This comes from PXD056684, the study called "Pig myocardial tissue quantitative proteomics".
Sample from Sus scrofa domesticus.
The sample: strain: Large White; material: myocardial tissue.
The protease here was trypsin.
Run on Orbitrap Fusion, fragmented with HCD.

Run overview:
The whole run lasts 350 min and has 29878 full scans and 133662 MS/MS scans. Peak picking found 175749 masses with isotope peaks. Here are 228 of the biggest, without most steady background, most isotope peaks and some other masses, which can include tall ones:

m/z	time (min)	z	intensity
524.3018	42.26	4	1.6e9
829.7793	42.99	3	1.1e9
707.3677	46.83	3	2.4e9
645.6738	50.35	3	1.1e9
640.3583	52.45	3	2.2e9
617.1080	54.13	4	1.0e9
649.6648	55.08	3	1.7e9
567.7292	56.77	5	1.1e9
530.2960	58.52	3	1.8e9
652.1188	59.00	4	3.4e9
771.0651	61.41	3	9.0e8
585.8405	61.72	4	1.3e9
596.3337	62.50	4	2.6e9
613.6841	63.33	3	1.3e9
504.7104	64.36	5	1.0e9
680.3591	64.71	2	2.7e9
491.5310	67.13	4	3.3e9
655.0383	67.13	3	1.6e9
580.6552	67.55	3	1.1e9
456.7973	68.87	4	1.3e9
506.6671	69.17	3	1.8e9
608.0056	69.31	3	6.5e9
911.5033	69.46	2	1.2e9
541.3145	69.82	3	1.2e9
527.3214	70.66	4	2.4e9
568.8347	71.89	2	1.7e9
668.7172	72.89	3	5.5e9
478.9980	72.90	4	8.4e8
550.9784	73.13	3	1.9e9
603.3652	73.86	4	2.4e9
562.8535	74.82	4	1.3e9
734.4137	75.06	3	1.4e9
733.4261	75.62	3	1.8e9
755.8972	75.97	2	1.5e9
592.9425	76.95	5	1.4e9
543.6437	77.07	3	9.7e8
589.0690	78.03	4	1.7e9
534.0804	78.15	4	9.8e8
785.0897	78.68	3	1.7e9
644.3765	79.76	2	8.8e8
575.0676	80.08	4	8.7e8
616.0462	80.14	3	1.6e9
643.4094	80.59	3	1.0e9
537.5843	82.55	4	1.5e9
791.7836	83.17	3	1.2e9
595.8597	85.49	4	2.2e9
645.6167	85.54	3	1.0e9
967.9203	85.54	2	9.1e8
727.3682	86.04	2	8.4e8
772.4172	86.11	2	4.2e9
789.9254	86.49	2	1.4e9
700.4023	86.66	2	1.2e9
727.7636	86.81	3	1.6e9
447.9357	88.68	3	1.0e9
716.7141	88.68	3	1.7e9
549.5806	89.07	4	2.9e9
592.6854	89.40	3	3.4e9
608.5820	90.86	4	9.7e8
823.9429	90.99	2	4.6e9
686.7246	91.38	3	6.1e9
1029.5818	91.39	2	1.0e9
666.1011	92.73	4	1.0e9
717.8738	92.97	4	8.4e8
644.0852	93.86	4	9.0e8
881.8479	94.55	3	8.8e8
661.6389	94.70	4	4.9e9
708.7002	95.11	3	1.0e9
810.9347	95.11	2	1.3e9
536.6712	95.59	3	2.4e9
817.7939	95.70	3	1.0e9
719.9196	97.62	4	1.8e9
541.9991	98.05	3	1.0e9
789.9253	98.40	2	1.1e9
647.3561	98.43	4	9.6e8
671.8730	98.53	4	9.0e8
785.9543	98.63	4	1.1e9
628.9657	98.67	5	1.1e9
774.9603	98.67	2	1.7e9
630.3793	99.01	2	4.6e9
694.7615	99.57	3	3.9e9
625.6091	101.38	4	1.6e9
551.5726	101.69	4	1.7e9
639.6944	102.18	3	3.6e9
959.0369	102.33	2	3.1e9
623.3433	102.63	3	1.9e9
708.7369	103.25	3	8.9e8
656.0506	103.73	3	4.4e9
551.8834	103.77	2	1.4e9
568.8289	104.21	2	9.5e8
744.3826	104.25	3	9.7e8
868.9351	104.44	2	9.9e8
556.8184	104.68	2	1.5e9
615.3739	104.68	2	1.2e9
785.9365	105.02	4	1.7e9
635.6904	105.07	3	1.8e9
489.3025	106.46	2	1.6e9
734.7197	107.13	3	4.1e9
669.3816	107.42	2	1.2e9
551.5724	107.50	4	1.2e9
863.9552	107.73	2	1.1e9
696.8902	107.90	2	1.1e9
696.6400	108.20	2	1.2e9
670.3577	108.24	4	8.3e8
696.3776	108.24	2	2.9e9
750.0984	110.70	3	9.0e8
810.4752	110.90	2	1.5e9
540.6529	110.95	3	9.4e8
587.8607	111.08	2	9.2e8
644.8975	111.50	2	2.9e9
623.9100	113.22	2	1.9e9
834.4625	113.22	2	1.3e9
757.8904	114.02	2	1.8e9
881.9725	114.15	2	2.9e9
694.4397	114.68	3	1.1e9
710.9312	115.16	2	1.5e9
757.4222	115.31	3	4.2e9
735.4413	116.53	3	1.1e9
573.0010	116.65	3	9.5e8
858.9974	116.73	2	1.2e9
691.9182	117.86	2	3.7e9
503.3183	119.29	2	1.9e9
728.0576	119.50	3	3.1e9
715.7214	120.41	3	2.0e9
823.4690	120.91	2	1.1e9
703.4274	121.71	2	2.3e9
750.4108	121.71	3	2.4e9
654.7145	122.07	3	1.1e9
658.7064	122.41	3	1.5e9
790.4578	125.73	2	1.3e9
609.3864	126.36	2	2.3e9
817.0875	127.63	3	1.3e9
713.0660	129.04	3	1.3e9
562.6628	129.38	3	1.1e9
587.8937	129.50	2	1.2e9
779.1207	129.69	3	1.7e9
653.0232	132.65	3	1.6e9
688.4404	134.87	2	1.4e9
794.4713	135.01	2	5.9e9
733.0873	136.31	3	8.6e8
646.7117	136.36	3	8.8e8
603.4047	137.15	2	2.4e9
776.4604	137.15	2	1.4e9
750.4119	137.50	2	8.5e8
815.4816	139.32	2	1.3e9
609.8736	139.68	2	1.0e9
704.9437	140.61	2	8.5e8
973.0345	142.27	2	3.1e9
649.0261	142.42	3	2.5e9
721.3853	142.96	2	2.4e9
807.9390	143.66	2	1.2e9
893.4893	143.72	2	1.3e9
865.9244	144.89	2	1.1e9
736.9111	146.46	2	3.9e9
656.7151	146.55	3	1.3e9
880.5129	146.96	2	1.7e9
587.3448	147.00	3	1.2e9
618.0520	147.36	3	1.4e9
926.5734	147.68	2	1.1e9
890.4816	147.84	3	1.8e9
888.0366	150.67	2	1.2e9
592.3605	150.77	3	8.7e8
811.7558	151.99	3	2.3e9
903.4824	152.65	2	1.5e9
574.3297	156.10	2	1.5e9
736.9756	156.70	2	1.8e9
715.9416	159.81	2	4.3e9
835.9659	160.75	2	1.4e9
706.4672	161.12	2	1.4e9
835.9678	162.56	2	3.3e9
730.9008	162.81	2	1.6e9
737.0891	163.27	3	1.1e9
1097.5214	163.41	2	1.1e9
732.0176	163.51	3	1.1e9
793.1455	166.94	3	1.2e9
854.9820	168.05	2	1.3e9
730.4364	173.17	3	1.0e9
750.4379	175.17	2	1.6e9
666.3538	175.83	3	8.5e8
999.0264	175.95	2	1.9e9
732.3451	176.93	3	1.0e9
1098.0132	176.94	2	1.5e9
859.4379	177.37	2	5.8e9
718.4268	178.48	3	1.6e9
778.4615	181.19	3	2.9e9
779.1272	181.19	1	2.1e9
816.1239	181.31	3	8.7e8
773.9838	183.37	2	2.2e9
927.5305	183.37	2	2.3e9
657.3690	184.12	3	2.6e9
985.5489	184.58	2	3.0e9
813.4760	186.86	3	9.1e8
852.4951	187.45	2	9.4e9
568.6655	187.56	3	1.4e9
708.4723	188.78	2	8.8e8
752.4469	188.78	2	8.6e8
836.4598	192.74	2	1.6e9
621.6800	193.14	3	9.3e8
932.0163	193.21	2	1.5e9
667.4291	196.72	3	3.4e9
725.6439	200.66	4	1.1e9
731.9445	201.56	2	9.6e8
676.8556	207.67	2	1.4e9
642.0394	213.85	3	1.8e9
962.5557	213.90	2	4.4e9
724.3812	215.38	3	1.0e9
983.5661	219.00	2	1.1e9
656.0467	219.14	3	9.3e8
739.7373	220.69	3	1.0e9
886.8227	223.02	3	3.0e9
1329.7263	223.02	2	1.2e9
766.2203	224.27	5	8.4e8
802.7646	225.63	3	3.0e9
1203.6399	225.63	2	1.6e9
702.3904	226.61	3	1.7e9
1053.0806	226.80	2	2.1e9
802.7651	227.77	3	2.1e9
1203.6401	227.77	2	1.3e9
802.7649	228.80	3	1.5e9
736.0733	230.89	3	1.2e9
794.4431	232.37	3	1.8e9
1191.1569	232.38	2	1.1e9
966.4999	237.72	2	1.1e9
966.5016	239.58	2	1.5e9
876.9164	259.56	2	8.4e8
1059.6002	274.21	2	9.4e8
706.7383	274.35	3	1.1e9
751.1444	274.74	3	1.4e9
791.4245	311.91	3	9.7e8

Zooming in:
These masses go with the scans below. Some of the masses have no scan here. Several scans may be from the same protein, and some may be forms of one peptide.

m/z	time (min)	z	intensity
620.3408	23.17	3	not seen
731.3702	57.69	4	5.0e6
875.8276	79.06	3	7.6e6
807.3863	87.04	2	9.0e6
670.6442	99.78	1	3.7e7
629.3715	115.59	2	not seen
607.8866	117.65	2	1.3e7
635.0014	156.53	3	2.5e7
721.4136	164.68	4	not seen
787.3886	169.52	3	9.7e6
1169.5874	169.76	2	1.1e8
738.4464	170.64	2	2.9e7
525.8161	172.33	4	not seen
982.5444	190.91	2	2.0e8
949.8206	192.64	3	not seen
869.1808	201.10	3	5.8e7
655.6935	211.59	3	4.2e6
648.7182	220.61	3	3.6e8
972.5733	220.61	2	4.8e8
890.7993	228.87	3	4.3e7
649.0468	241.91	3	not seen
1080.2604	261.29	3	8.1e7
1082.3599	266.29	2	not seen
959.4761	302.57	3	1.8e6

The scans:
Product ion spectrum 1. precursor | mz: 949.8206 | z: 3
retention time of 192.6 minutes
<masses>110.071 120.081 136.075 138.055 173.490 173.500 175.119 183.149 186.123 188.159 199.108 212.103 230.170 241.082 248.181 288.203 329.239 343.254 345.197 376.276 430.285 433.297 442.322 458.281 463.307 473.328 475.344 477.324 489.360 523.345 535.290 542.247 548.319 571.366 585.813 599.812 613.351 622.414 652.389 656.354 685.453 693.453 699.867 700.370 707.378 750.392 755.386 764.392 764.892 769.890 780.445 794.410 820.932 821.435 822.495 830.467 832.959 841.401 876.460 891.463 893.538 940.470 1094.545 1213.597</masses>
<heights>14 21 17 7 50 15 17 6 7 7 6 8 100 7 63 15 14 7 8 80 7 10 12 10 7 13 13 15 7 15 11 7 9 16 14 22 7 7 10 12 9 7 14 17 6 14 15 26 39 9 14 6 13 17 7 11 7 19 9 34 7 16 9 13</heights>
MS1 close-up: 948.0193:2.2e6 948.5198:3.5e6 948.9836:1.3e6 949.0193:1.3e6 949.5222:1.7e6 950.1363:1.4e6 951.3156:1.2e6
Peak assignments: none
Best match: no peptide assigned

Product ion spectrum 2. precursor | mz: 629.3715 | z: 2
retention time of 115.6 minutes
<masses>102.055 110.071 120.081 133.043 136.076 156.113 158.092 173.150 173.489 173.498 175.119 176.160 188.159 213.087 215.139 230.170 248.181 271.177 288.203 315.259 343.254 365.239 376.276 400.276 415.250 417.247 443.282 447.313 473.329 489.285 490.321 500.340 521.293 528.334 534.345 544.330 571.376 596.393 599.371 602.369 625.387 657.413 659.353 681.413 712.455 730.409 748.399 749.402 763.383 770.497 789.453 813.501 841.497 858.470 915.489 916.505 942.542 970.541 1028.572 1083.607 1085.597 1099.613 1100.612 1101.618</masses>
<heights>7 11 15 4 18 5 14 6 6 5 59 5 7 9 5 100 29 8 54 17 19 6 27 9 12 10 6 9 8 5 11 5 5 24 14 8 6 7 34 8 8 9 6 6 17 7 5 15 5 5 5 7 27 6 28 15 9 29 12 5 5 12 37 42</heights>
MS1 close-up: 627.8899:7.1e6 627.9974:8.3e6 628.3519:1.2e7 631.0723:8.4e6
Peak assignments: imm(E) at 102.055; y1-NH3 at 158.092; y1 at 175.119; whole tag at 230.170; y2-NH3 at 271.177; y2 at 288.203; a1 at 315.259; b1 at 343.254; b2 at 400.276; y3 at 417.247; a3 at 500.340; b3 at 528.334; a4 at 571.376; b4 at 599.371; b5 at 712.455; y6 at 730.409; a6 at 813.501; b6 at 841.497; y7 at 858.470; y8 at 915.489; a7 at 942.542; b7 at 970.541
Best match: (+229.16)-LGQALEELR [99%]
From: Smoothelin (A0A8D0LSN2)

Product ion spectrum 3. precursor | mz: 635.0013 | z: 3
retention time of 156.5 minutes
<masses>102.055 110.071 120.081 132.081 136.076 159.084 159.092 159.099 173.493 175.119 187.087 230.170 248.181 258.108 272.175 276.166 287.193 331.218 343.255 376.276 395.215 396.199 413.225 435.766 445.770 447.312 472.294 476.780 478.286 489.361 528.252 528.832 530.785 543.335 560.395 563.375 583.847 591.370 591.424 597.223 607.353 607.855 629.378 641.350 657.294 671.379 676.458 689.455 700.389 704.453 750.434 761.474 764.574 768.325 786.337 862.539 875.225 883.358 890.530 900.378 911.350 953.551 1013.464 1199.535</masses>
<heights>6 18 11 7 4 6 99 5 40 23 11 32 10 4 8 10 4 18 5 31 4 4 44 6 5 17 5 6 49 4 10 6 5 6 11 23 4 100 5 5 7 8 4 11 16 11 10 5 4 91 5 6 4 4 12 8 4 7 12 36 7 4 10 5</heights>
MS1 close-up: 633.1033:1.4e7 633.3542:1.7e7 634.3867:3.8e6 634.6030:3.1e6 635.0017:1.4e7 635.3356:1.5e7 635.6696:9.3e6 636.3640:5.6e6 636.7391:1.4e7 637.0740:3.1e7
Peak assignments: imm(E) at 102.055; imm(H) at 110.071; imm(F) at 120.081; imm(W) at 159.092; y1 at 175.119; whole tag at 230.170; y2 at 276.166; b1 at 331.218; y3-H2O at 395.215; y3-NH3 at 396.199; y3 at 413.225; b2 at 478.286; y4 at 528.252; a3 at 563.375; b3 at 591.370; y5 at 657.294; a4 at 676.458; b4 at 704.453; y6-H2O at 768.325; y6 at 786.337; a5 at 862.539; y7-NH3 at 883.358; b5 at 890.530; y7 at 900.378; y8 at 1013.464; y9 at 1199.535
Best match: (+229.16)-TFLIWINEEDHTR [99%]
From: Creatine kinase S-type, mitochondrial (CKMT2, A0A8D0TDG9)

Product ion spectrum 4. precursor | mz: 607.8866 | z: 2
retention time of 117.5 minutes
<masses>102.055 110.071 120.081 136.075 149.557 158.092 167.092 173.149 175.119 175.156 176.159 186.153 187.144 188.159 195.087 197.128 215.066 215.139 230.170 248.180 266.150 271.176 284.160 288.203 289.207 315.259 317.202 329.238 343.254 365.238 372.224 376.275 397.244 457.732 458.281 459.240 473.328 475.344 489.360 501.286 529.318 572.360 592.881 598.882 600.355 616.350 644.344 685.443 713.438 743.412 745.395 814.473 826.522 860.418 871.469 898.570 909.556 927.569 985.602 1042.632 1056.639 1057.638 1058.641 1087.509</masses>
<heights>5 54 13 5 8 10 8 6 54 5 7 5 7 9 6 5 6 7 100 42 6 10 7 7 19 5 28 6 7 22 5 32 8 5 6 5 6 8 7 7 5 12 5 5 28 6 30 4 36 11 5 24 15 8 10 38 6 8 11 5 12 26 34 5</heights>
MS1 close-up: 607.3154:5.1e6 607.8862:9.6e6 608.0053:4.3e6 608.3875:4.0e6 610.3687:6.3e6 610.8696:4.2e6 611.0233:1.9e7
Peak assignments: y1-NH3 at 158.092; y1 at 175.119; whole tag at 230.170; PSV-H2O internal at 266.150; y2-NH3 at 271.176; PSV internal at 284.160; y2 at 288.203; a1 at 289.207; b1 at 317.202; y3-NH3 at 372.224; PSVL internal at 397.244; b3 at 501.286; a4 at 572.360; precursor-H2O++ at 598.882; b4 at 600.355; a5 at 685.443; b5 at 713.438; b6 at 826.522; y8 at 898.570; b7-H2O at 909.556; b7 at 927.569
Best match: (+229.16)-SPSVLLTLR [99%]
From: Xaa-Pro dipeptidase (PEPD, A0A8D0NEP1)
Likely co-fragmented peptide: (+229.16)-VEADVAGHGQEVLIR, 3+, precursor 608.00. Ions: b2 at 458.281; b3 at 529.318; b4 at 644.344; b5 at 743.412; y7 at 814.473; b7 at 871.469

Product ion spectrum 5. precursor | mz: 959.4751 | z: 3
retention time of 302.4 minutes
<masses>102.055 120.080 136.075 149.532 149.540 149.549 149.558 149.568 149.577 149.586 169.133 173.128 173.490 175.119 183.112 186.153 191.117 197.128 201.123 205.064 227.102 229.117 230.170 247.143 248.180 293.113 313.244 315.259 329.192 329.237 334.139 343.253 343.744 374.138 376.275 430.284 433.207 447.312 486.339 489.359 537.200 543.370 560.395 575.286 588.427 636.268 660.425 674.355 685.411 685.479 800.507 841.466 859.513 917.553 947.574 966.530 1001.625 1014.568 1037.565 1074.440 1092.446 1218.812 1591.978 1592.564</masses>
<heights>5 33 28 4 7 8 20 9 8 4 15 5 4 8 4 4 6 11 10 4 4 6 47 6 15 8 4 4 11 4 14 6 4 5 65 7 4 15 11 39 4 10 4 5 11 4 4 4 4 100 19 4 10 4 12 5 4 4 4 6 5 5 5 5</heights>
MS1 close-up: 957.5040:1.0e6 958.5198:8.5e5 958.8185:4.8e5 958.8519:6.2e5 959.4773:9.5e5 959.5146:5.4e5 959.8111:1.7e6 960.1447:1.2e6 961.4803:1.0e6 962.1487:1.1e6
Peak assignments: imm(E) at 102.055; imm(F) at 120.080; imm(Y) at 136.075; PV-CO internal at 169.133; a2 at 173.128; b2-H2O at 183.112; PV internal at 197.128; b2 at 201.123; GM(+15.99) internal at 205.064; EV internal at 229.117; whole tag at 230.170; VF internal at 247.143; YE internal at 293.113; FAD internal at 334.139; y1 at 376.275; VFAD internal at 433.207; y2 at 489.359; b6 at 575.286; y3 at 588.427; y4 at 685.479; y5 at 800.507; y6 at 947.574; b11-H2O at 1074.440; b11 at 1092.446
Best match: TVGM(+15.99)VAGDEESYEVFADLFDPVIK(+229.16) [90%]
From: Creatine kinase S-type, mitochondrial (CKMT2, A0A8D0TDG9)

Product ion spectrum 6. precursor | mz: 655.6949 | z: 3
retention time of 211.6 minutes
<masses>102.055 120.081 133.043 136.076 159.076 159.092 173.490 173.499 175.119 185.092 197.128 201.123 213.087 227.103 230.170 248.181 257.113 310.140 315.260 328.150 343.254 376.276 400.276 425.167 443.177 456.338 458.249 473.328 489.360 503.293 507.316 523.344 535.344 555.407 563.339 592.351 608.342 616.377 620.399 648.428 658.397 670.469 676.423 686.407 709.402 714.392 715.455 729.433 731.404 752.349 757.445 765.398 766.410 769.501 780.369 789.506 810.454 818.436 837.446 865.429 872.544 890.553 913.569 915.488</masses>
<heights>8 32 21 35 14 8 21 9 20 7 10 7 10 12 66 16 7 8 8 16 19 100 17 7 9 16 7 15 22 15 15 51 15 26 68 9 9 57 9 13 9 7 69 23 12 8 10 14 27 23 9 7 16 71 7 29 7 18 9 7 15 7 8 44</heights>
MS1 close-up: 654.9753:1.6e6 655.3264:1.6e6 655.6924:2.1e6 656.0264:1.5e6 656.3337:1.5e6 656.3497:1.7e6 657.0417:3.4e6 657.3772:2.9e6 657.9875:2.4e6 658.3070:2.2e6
Peak assignments: imm(C(cam)) at 133.043; imm(Y) at 136.076; y1 at 175.119; whole tag at 230.170; a1 at 315.260; b1 at 343.254; b2 at 400.276; y9++ at 458.249; y5 at 503.293; a3 at 535.344; b3 at 563.339; y6 at 616.377; a4 at 648.428; b4 at 676.423; y7 at 731.404; b5 at 789.506; y8 at 818.436; b6-H2O at 872.544; b6 at 890.553; y9 at 915.488
Best match: (+229.16)-LGYILTC(+57.02)PSN(+0.98)LGTGLR [99%]
From: Creatine kinase S-type, mitochondrial (CKMT2, A0A8D0TDG9) (or a close relative)

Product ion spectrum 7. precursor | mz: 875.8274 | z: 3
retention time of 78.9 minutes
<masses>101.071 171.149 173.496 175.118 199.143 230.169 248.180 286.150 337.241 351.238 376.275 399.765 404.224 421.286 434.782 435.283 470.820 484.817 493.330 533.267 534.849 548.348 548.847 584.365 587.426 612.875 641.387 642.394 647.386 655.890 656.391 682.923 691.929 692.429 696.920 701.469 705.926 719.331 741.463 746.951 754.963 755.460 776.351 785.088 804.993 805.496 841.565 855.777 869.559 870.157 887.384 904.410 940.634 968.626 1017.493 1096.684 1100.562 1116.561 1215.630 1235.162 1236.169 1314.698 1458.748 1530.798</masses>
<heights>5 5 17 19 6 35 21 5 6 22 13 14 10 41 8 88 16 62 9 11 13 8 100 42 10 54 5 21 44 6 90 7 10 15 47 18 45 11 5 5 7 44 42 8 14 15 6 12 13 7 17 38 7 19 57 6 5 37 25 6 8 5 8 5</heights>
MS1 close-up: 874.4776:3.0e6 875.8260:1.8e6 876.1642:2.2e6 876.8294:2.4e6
Peak assignments: imm(Q) at 101.071; VV-CO internal at 171.149; y1 at 175.118; VV internal at 199.143; whole tag at 230.169; y2-NH3 at 286.150; b2++ at 351.238; b3++ at 399.765; y3 at 404.224; b4++ at 435.283; b5++ at 484.817; y4 at 533.267; b6++ at 548.847; b7++ at 584.365; b1 at 587.426; b8++ at 612.875; b9-H2O++ at 647.386; b9++ at 656.391; b10-H2O++ at 696.920; b2 at 701.469; b10++ at 705.926; y6 at 719.331; b11-NH3++ at 746.951; b11++ at 755.460; y7 at 776.351; b12++ at 804.993; b12++ 13C at 805.496; a4 at 841.565; b4 at 869.559; precursor-NH3+++ at 870.157; y8-NH3 at 887.384; y8 at 904.410; a5 at 940.634; b5 at 968.626; y9 at 1017.493; b6 at 1096.684; y10 at 1116.561; y11 at 1215.630; y12 at 1314.698; y14 at 1458.748
Best match: (+229.16)-K(+229.16)NPAVQAGSVVVLQGGEETQR [99%]
From: Xaa-Pro dipeptidase (PEPD, A0A8D0NEP1)

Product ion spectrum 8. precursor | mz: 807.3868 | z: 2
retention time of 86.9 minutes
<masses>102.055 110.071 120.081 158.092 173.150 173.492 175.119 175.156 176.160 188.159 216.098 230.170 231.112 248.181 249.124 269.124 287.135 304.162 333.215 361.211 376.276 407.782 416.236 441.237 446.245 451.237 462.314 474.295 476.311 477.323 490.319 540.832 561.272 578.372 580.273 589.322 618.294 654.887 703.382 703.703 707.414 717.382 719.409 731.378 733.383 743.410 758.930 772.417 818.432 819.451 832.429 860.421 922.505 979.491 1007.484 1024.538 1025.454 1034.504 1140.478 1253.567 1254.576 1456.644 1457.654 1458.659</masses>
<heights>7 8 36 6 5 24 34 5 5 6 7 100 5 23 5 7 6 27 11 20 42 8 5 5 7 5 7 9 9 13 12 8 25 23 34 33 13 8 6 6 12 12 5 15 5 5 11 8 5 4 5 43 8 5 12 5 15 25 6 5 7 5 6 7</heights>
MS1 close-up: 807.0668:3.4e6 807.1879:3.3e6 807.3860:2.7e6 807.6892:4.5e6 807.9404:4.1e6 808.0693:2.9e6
Peak assignments: imm(E) at 102.055; imm(F) at 120.081; y1-NH3 at 158.092; y1 at 175.119; whole tag at 230.170; y2-NH3 at 287.135; y2 at 304.162; a1 at 333.215; b1 at 361.211; b2 at 474.295; y4 at 580.273; b3 at 589.322; b4 at 717.382; b5 at 818.432; y8 at 1025.454; b7 at 1034.504; y9 at 1140.478; y10 at 1253.567; y10 13C at 1254.576
Best match: (+229.16)-MLDQTTDFEER [99%]
From: Smoothelin (A0A8D0LSN2)

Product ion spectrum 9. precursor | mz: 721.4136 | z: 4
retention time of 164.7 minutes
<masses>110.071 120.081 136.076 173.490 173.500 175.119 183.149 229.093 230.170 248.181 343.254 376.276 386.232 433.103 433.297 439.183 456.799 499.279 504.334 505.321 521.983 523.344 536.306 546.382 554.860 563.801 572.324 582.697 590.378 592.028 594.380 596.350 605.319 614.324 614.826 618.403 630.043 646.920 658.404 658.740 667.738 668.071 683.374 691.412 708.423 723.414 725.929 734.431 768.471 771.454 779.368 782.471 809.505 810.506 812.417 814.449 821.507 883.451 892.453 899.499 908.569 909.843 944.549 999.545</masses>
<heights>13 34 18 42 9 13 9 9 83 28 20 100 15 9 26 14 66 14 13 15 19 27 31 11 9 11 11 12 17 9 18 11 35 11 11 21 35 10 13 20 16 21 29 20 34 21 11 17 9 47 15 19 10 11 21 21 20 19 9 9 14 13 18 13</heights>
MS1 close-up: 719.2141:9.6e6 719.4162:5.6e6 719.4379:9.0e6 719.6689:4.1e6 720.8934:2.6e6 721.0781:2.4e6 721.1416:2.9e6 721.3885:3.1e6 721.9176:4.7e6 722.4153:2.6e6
Peak assignments: none
Best match: not identified

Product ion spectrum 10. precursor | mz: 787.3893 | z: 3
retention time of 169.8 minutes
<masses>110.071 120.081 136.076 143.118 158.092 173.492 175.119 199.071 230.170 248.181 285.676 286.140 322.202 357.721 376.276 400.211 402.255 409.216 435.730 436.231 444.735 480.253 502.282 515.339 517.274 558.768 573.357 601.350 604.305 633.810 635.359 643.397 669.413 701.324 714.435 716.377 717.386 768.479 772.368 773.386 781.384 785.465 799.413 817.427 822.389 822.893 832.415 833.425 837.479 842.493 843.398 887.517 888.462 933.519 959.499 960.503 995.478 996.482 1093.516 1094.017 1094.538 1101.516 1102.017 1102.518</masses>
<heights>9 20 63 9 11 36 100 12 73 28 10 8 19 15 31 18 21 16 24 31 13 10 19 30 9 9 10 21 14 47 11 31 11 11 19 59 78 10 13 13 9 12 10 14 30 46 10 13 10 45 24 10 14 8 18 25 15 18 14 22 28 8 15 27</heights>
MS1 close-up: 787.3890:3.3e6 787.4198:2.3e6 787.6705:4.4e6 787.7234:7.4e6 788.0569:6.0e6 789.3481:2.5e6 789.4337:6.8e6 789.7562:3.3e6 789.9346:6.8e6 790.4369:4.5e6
Peak assignments: imm(Y) at 136.076; y1-NH3 at 158.092; y1 at 175.119; whole tag at 230.170; b4 at 502.282; y4 at 517.274; a5 at 573.357; b5 at 601.350; y5 at 604.305; b6 at 716.377; y6 at 717.386; y14++ at 772.368; precursor-H2O+++ at 781.384; b7-H2O at 799.413; b7 at 817.427; y15++ at 822.893; y7 at 832.415; b8 at 888.462; b9 at 959.499; y8 at 995.478; y8 13C at 996.482; y9 at 1094.538
Best match: (+229.16)-GTGGVDTAAVADVYDISNIDR and a sodium ion in place of a proton (+21.982 Da), position not fixed by the fragments [90%]
From: Creatine kinase S-type, mitochondrial (CKMT2, A0A8D0TDG9)

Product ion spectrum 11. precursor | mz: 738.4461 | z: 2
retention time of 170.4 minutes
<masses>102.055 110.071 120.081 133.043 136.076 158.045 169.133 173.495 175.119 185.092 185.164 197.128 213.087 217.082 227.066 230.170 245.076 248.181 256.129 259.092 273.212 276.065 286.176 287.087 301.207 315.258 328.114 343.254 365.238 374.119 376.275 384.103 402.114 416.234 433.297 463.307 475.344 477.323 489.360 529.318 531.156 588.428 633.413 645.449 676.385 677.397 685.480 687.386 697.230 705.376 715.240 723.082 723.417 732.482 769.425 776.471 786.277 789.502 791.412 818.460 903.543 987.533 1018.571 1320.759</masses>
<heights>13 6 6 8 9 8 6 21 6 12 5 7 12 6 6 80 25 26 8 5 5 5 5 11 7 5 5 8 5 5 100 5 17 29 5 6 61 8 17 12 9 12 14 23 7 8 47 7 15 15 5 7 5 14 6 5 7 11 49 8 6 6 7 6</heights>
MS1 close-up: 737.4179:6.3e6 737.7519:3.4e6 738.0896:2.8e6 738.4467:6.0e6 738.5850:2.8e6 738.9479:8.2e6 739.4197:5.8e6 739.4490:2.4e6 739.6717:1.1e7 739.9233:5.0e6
Relative to scan 5, this peptide measures about 1400.53 Da lighter. The peaks in common include that scan's y1, y2, y3 and y4.
Peak assignments: imm(F) at 120.081; whole tag at 230.170; a1 at 273.212; b1 at 301.207; y1 at 376.275; b2 at 416.234; y2 at 489.360; b3 at 529.318; y3 at 588.428; b4 at 676.385; y4 at 685.480; b5 at 791.412; b7 at 987.533
Best match: (+229.16)-ADLFDPVIK(+229.16) [99%]
From: Creatine kinase S-type, mitochondrial (CKMT2, A0A8D0TDG9)

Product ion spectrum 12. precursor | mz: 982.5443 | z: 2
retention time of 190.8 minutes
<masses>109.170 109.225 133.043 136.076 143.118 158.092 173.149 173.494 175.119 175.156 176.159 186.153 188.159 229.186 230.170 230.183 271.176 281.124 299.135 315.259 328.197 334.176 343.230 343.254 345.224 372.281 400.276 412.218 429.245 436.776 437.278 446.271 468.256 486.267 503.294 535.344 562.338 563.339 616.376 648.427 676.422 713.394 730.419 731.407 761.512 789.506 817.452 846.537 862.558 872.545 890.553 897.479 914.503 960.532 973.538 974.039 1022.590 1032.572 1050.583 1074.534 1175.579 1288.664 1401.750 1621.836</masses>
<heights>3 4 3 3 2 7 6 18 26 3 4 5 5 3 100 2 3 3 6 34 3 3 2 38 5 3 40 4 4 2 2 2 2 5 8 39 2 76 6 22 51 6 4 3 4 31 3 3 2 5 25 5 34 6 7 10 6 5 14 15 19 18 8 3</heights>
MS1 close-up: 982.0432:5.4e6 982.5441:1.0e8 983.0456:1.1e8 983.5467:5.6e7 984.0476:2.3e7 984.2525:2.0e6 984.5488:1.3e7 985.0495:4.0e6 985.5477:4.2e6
Relative to scan 6, this peptide measures about 0.99 Da lighter. Shared peaks include scan 6's b2, b3, b4, b5, b6, y1, y5 and y6. Shifted by that mass: scan 6's y7 to 730.419, y8 to 817.452, y9 to 914.503.
Peak assignments: imm(C(cam)) at 133.043; imm(Y) at 136.076; y1-NH3 at 158.092; y1 at 175.119; whole tag at 230.170; y2-NH3 at 271.176; PSN-H2O internal at 281.124; PSN internal at 299.135; a1 at 315.259; y3-NH3 at 328.197; GYI internal at 334.176; b1 at 343.254; y3 at 345.224; a2 at 372.281; b2 at 400.276; PSNL internal at 412.218; y4-NH3 at 429.245; y4 at 446.271; y5-NH3 at 486.267; y5 at 503.294; a3 at 535.344; b3 at 563.339; y6 at 616.376; a4 at 648.427; b4 at 676.422; y7-NH3 at 713.394; y7 at 730.419; a5 at 761.512; b5 at 789.506; y8 at 817.452; a6 at 862.558; b6-H2O at 872.545; b6 at 890.553; y9-NH3 at 897.479; y9 at 914.503; precursor-H2O++ at 973.538; precursor-NH3++ at 974.039; a7 at 1022.590; b7-H2O at 1032.572; b7 at 1050.583; y10 at 1074.534; y11 at 1175.579; y12 at 1288.664; y13 at 1401.750; y15 at 1621.836
Best match: (+229.16)-LGYILTC(+57.02)PSNLGTGLR [99%]
From: Creatine kinase S-type, mitochondrial (CKMT2, A0A8D0TDG9) (or a close relative)

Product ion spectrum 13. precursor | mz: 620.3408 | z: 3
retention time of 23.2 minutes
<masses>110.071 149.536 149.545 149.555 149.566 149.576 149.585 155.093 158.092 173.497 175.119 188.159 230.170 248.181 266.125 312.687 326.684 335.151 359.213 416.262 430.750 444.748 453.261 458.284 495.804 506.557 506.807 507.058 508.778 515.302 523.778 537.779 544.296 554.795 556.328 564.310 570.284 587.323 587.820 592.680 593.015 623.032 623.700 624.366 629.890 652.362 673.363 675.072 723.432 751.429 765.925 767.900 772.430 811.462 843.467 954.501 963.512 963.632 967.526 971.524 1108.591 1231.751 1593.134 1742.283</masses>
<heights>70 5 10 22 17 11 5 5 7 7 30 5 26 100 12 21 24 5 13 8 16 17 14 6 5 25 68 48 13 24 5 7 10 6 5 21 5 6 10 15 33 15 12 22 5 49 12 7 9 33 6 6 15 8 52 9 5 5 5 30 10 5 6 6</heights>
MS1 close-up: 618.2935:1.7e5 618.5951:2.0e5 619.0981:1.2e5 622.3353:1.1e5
Peak assignments: imm(H) at 110.071; y1-NH3 at 158.092; y1 at 175.119; whole tag at 230.170; HQ internal at 266.125; b4++ at 326.684; b1 at 359.213; y4 at 416.262; b6++ at 444.748; b2 at 458.284; b7++ at 508.778; b3 at 515.302; b8++ at 544.296; y10++ at 554.795; a4 at 624.366; b4 at 652.362; y6 at 673.363; a5 at 723.432; b5 at 751.429; y7 at 772.430; y8 at 843.467; y9-NH3 at 954.501; y9 at 971.524; y10 at 1108.591
Best match: (+229.16)-EVGHVHQAVQEAAVR [99%]
From: phenylalanine--tRNA ligase (A0A8D0ZPE6)

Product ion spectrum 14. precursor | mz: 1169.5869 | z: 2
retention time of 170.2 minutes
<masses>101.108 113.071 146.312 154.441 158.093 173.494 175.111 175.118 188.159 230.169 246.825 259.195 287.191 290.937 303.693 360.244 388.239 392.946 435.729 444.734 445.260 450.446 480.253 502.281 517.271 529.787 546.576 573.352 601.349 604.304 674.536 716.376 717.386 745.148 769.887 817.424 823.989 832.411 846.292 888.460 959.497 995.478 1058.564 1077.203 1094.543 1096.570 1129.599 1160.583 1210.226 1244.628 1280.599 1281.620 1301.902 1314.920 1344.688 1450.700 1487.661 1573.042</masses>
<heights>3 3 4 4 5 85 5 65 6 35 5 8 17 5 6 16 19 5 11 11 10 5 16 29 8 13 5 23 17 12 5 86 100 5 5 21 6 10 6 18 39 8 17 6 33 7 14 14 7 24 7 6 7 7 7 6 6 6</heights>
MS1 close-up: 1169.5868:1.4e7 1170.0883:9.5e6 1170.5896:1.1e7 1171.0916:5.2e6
Against scan 10, the neutral mass is about 21.99 Da lighter. The peaks in common include that scan's b9, y1, y4, y5, y6, y7, y8 and y9.
Peak assignments: y1-NH3 at 158.093; y1 at 175.118; whole tag at 230.169; a1 at 259.195; b1 at 287.191; a2 at 360.244; b2 at 388.239; b3 at 445.260; b4 at 502.281; y4 at 517.271; a5 at 573.352; b5 at 601.349; y5 at 604.304; b6 at 716.376; y6 at 717.386; b7 at 817.424; y7 at 832.411; b8 at 888.460; b9 at 959.497; y8 at 995.478; b10 at 1058.564; y9 at 1094.543; b11 at 1129.599; precursor-H2O++ at 1160.583; b12 at 1244.628; y11 at 1280.599; y13 at 1450.700
Best match: (+229.16)-GTGGVDTAAVADVYDISNIDR [99%]
From: Creatine kinase S-type, mitochondrial (CKMT2, A0A8D0TDG9)

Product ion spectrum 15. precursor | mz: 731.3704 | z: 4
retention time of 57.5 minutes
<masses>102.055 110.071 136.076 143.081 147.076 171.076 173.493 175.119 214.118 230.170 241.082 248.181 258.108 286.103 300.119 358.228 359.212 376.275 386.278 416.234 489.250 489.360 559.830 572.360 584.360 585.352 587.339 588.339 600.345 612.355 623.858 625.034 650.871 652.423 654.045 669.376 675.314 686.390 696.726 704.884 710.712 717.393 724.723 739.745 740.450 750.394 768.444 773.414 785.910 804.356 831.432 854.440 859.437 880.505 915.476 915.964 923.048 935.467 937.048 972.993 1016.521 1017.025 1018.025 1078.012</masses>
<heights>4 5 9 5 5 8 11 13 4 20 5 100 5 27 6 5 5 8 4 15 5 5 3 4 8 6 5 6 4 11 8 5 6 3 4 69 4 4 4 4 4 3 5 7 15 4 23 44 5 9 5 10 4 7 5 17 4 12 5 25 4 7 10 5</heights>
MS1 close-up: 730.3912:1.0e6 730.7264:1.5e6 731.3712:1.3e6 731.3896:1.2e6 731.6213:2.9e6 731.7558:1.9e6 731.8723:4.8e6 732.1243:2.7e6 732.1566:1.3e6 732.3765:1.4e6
Peak assignments: none
Best match: not identified

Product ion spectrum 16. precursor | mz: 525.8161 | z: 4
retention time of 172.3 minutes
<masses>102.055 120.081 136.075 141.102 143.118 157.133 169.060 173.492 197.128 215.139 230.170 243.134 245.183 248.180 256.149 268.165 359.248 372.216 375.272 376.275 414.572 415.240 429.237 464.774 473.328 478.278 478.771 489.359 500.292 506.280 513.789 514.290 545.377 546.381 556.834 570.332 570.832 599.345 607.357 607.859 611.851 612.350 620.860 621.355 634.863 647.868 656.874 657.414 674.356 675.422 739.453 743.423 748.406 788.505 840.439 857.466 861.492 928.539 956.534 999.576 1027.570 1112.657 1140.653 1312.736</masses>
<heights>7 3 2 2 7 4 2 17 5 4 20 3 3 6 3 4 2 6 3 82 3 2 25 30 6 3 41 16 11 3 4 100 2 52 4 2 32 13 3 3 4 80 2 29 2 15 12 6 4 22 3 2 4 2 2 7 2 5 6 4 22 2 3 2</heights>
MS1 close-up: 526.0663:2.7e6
Peak assignments: imm(E) at 102.055; IT-H2O internal at 197.128; IT internal at 215.139; whole tag at 230.170; LE internal at 243.134; y2++ at 245.183; y1-NH3 at 359.248; b4++ at 372.216; y1 at 376.275; b5++ at 429.237; b6++ at 478.771; y2 at 489.359; b7++ at 514.290; y3 at 546.381; b8++ at 570.832; b9-H2O++ at 612.350; b9++ at 621.355; b10-H2O++ at 647.868; b10++ at 656.874; y4-H2O at 657.414; y4 at 675.422; b4 at 743.423; y5 at 788.505; b5-NH3 at 840.439; b5 at 857.466; a6 at 928.539; b6 at 956.534; a7 at 999.576; b7 at 1027.570; a8 at 1112.657; b8 at 1140.653; b10 at 1312.736
Best match: (+229.16)-REVENVAITALEGLK(+229.16) [99%]
From: Creatine kinase S-type, mitochondrial (CKMT2, A0A8D0TDG9)

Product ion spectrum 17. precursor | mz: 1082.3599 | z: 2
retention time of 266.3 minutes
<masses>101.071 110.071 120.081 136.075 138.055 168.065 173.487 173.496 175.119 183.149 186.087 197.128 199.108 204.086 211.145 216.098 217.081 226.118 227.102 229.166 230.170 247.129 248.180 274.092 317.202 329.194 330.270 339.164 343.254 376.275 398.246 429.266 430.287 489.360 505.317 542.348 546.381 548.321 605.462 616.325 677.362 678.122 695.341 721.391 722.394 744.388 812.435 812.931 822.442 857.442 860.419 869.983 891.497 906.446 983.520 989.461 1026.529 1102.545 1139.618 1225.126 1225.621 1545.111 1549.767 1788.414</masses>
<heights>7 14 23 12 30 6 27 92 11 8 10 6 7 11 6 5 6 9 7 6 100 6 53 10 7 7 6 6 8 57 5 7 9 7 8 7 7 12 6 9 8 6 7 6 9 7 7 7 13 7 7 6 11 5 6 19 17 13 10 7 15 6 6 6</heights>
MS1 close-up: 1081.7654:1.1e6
Peak assignments: none
Best match: no peptide assigned

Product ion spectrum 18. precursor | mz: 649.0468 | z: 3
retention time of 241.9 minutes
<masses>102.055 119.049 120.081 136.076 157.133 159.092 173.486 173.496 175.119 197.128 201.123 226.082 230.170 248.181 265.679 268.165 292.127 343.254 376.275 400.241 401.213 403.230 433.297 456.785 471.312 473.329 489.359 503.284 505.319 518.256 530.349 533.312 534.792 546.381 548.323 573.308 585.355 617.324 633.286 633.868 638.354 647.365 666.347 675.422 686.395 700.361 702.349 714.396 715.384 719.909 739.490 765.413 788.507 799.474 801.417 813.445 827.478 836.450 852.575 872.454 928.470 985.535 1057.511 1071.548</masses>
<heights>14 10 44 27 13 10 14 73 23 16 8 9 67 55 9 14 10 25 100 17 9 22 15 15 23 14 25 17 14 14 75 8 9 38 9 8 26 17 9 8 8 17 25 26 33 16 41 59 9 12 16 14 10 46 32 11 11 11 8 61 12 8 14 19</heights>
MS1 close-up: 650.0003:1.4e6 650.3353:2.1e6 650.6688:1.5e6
Relative to scan 16, this peptide measures about 155.12 Da lighter. Shared peaks include scan 16's y1, y2, y3, y4 and y5. Shifted by that mass: that scan's b5 to 702.349 (b4 here), b6 to 801.417 (b5 here), b7 to 872.454 (b6 here), b8 to 985.535 (b7 here).
Peak assignments: imm(E) at 102.055; whole tag at 230.170; y1 at 376.275; y2 at 489.359; y3 at 546.381; y4 at 675.422; b4 at 702.349; y5 at 788.507; b5 at 801.417; b6 at 872.454; b7 at 985.535
Best match: (+229.16)-EVEN(+0.98)VAITALEGLK(+229.16) [95%]
From: Creatine kinase S-type, mitochondrial (CKMT2, A0A8D0TDG9)

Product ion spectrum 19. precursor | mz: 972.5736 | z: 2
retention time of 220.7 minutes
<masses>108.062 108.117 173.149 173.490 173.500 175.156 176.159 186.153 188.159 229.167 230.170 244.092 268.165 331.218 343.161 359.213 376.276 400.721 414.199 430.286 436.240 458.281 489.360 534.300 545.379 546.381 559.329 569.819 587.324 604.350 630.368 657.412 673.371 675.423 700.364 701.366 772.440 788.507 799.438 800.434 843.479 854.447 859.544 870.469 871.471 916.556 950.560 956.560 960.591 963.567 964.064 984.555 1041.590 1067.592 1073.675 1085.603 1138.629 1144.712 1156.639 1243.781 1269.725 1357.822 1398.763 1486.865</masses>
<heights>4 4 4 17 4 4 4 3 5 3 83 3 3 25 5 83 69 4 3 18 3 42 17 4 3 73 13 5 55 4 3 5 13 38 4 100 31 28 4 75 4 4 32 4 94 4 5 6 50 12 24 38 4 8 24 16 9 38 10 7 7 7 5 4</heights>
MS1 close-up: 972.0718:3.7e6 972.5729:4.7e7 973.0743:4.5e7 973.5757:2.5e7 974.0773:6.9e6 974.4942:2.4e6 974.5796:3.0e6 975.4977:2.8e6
Against scan 18, the neutral mass is about 0.99 Da lighter. The peaks in common include scan 18's y1, y2, y3, y4 and y5. Shifted by that mass: that scan's b4 to 701.366, b5 to 800.434, b6 to 871.471, b7 to 984.555.
Peak assignments: whole tag at 230.170; EN internal at 244.092; a1 at 331.218; VEN internal at 343.161; b1 at 359.213; y1 at 376.276; ENVA internal at 414.199; a2 at 430.286; b2 at 458.281; y2 at 489.360; y3 at 546.381; a3 at 559.329; b3 at 587.324; y4-H2O at 657.412; a4 at 673.371; y4 at 675.423; b4 at 701.366; a5 at 772.440; y5 at 788.507; b5 at 800.434; a6 at 843.479; b6-NH3 at 854.447; y6 at 859.544; b6 at 871.471; a7 at 956.560; y7 at 960.591; precursor-H2O++ at 963.567; precursor-NH3++ at 964.064; b7 at 984.555; b8-H2O at 1067.592; y8 at 1073.675; b8 at 1085.603; b9-H2O at 1138.629; y9 at 1144.712; b9 at 1156.639; y10 at 1243.781; b10 at 1269.725; y11 at 1357.822; b11 at 1398.763; y12 at 1486.865
Best match: (+229.16)-EVENVAITALEGLK(+229.16) [99%]
From: Creatine kinase S-type, mitochondrial (CKMT2, A0A8D0TDG9)

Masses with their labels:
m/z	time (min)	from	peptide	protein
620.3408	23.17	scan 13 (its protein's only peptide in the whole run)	(+229.16)-EVGHVHQAVQEAAVR	phenylalanine--tRNA ligase (A0A8D0ZPE6) (rests on one peptide)
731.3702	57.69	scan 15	no label	-
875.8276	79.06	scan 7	(+229.16)-K(+229.16)NPAVQAGSVVVLQGGEETQR	PEPD
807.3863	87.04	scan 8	(+229.16)-MLDQTTDFEER	Smoothelin (A0A8D0LSN2)
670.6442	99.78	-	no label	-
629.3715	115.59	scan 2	(+229.16)-LGQALEELR	Smoothelin (A0A8D0LSN2)
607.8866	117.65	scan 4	(+229.16)-SPSVLLTLR	PEPD
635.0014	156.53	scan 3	(+229.16)-TFLIWINEEDHTR	CKMT2
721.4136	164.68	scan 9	no label	-
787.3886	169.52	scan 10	(+229.16)-GTGGVDTAAVADVYDISNIDR, carrying a sodium ion in place of a proton (+21.982 Da) at an undetermined site	CKMT2
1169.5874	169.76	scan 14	(+229.16)-GTGGVDTAAVADVYDISNIDR	CKMT2
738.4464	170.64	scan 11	(+229.16)-ADLFDPVIK(+229.16)	CKMT2
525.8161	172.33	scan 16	(+229.16)-REVENVAITALEGLK(+229.16)	CKMT2
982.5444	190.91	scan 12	(+229.16)-LGYILTC(+57.02)PSNLGTGLR	CKMT2 (or a close relative)
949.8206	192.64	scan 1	no label	-
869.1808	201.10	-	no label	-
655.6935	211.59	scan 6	(+229.16)-LGYILTC(+57.02)PSN(+0.98)LGTGLR	CKMT2 (or a close relative)
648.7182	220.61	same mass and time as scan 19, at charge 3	(+229.16)-EVENVAITALEGLK(+229.16)	CKMT2
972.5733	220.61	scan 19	(+229.16)-EVENVAITALEGLK(+229.16)	CKMT2
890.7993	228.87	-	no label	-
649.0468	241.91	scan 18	(+229.16)-EVEN(+0.98)VAITALEGLK(+229.16)	CKMT2
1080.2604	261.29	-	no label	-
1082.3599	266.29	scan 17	no label	-
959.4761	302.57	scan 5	TVGM(+15.99)VAGDEESYEVFADLFDPVIK(+229.16)	CKMT2

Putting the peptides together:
- Scans 2 and 8: 2 peptides of Smoothelin (A0A8D0LSN2). These scans cover residues 19-27 and 194-204 of its 513 residues.
- Scans 3, 5, 6, 10, 11, 12, 14, 16, 18 and 19: 7 peptides of Creatine kinase S-type, mitochondrial (CKMT2, A0A8D0TDG9). These scans cover residues 181-204, 262-276, 334-346, 387-402 and 431-451 of its 493 residues. 1 of the peptides could also come from a close relative.
- Scans 4 and 7: 2 peptides of Xaa-Pro dipeptidase (PEPD, A0A8D0NEP1). These scans cover residues 36-56 and 140-148 of its 542 residues.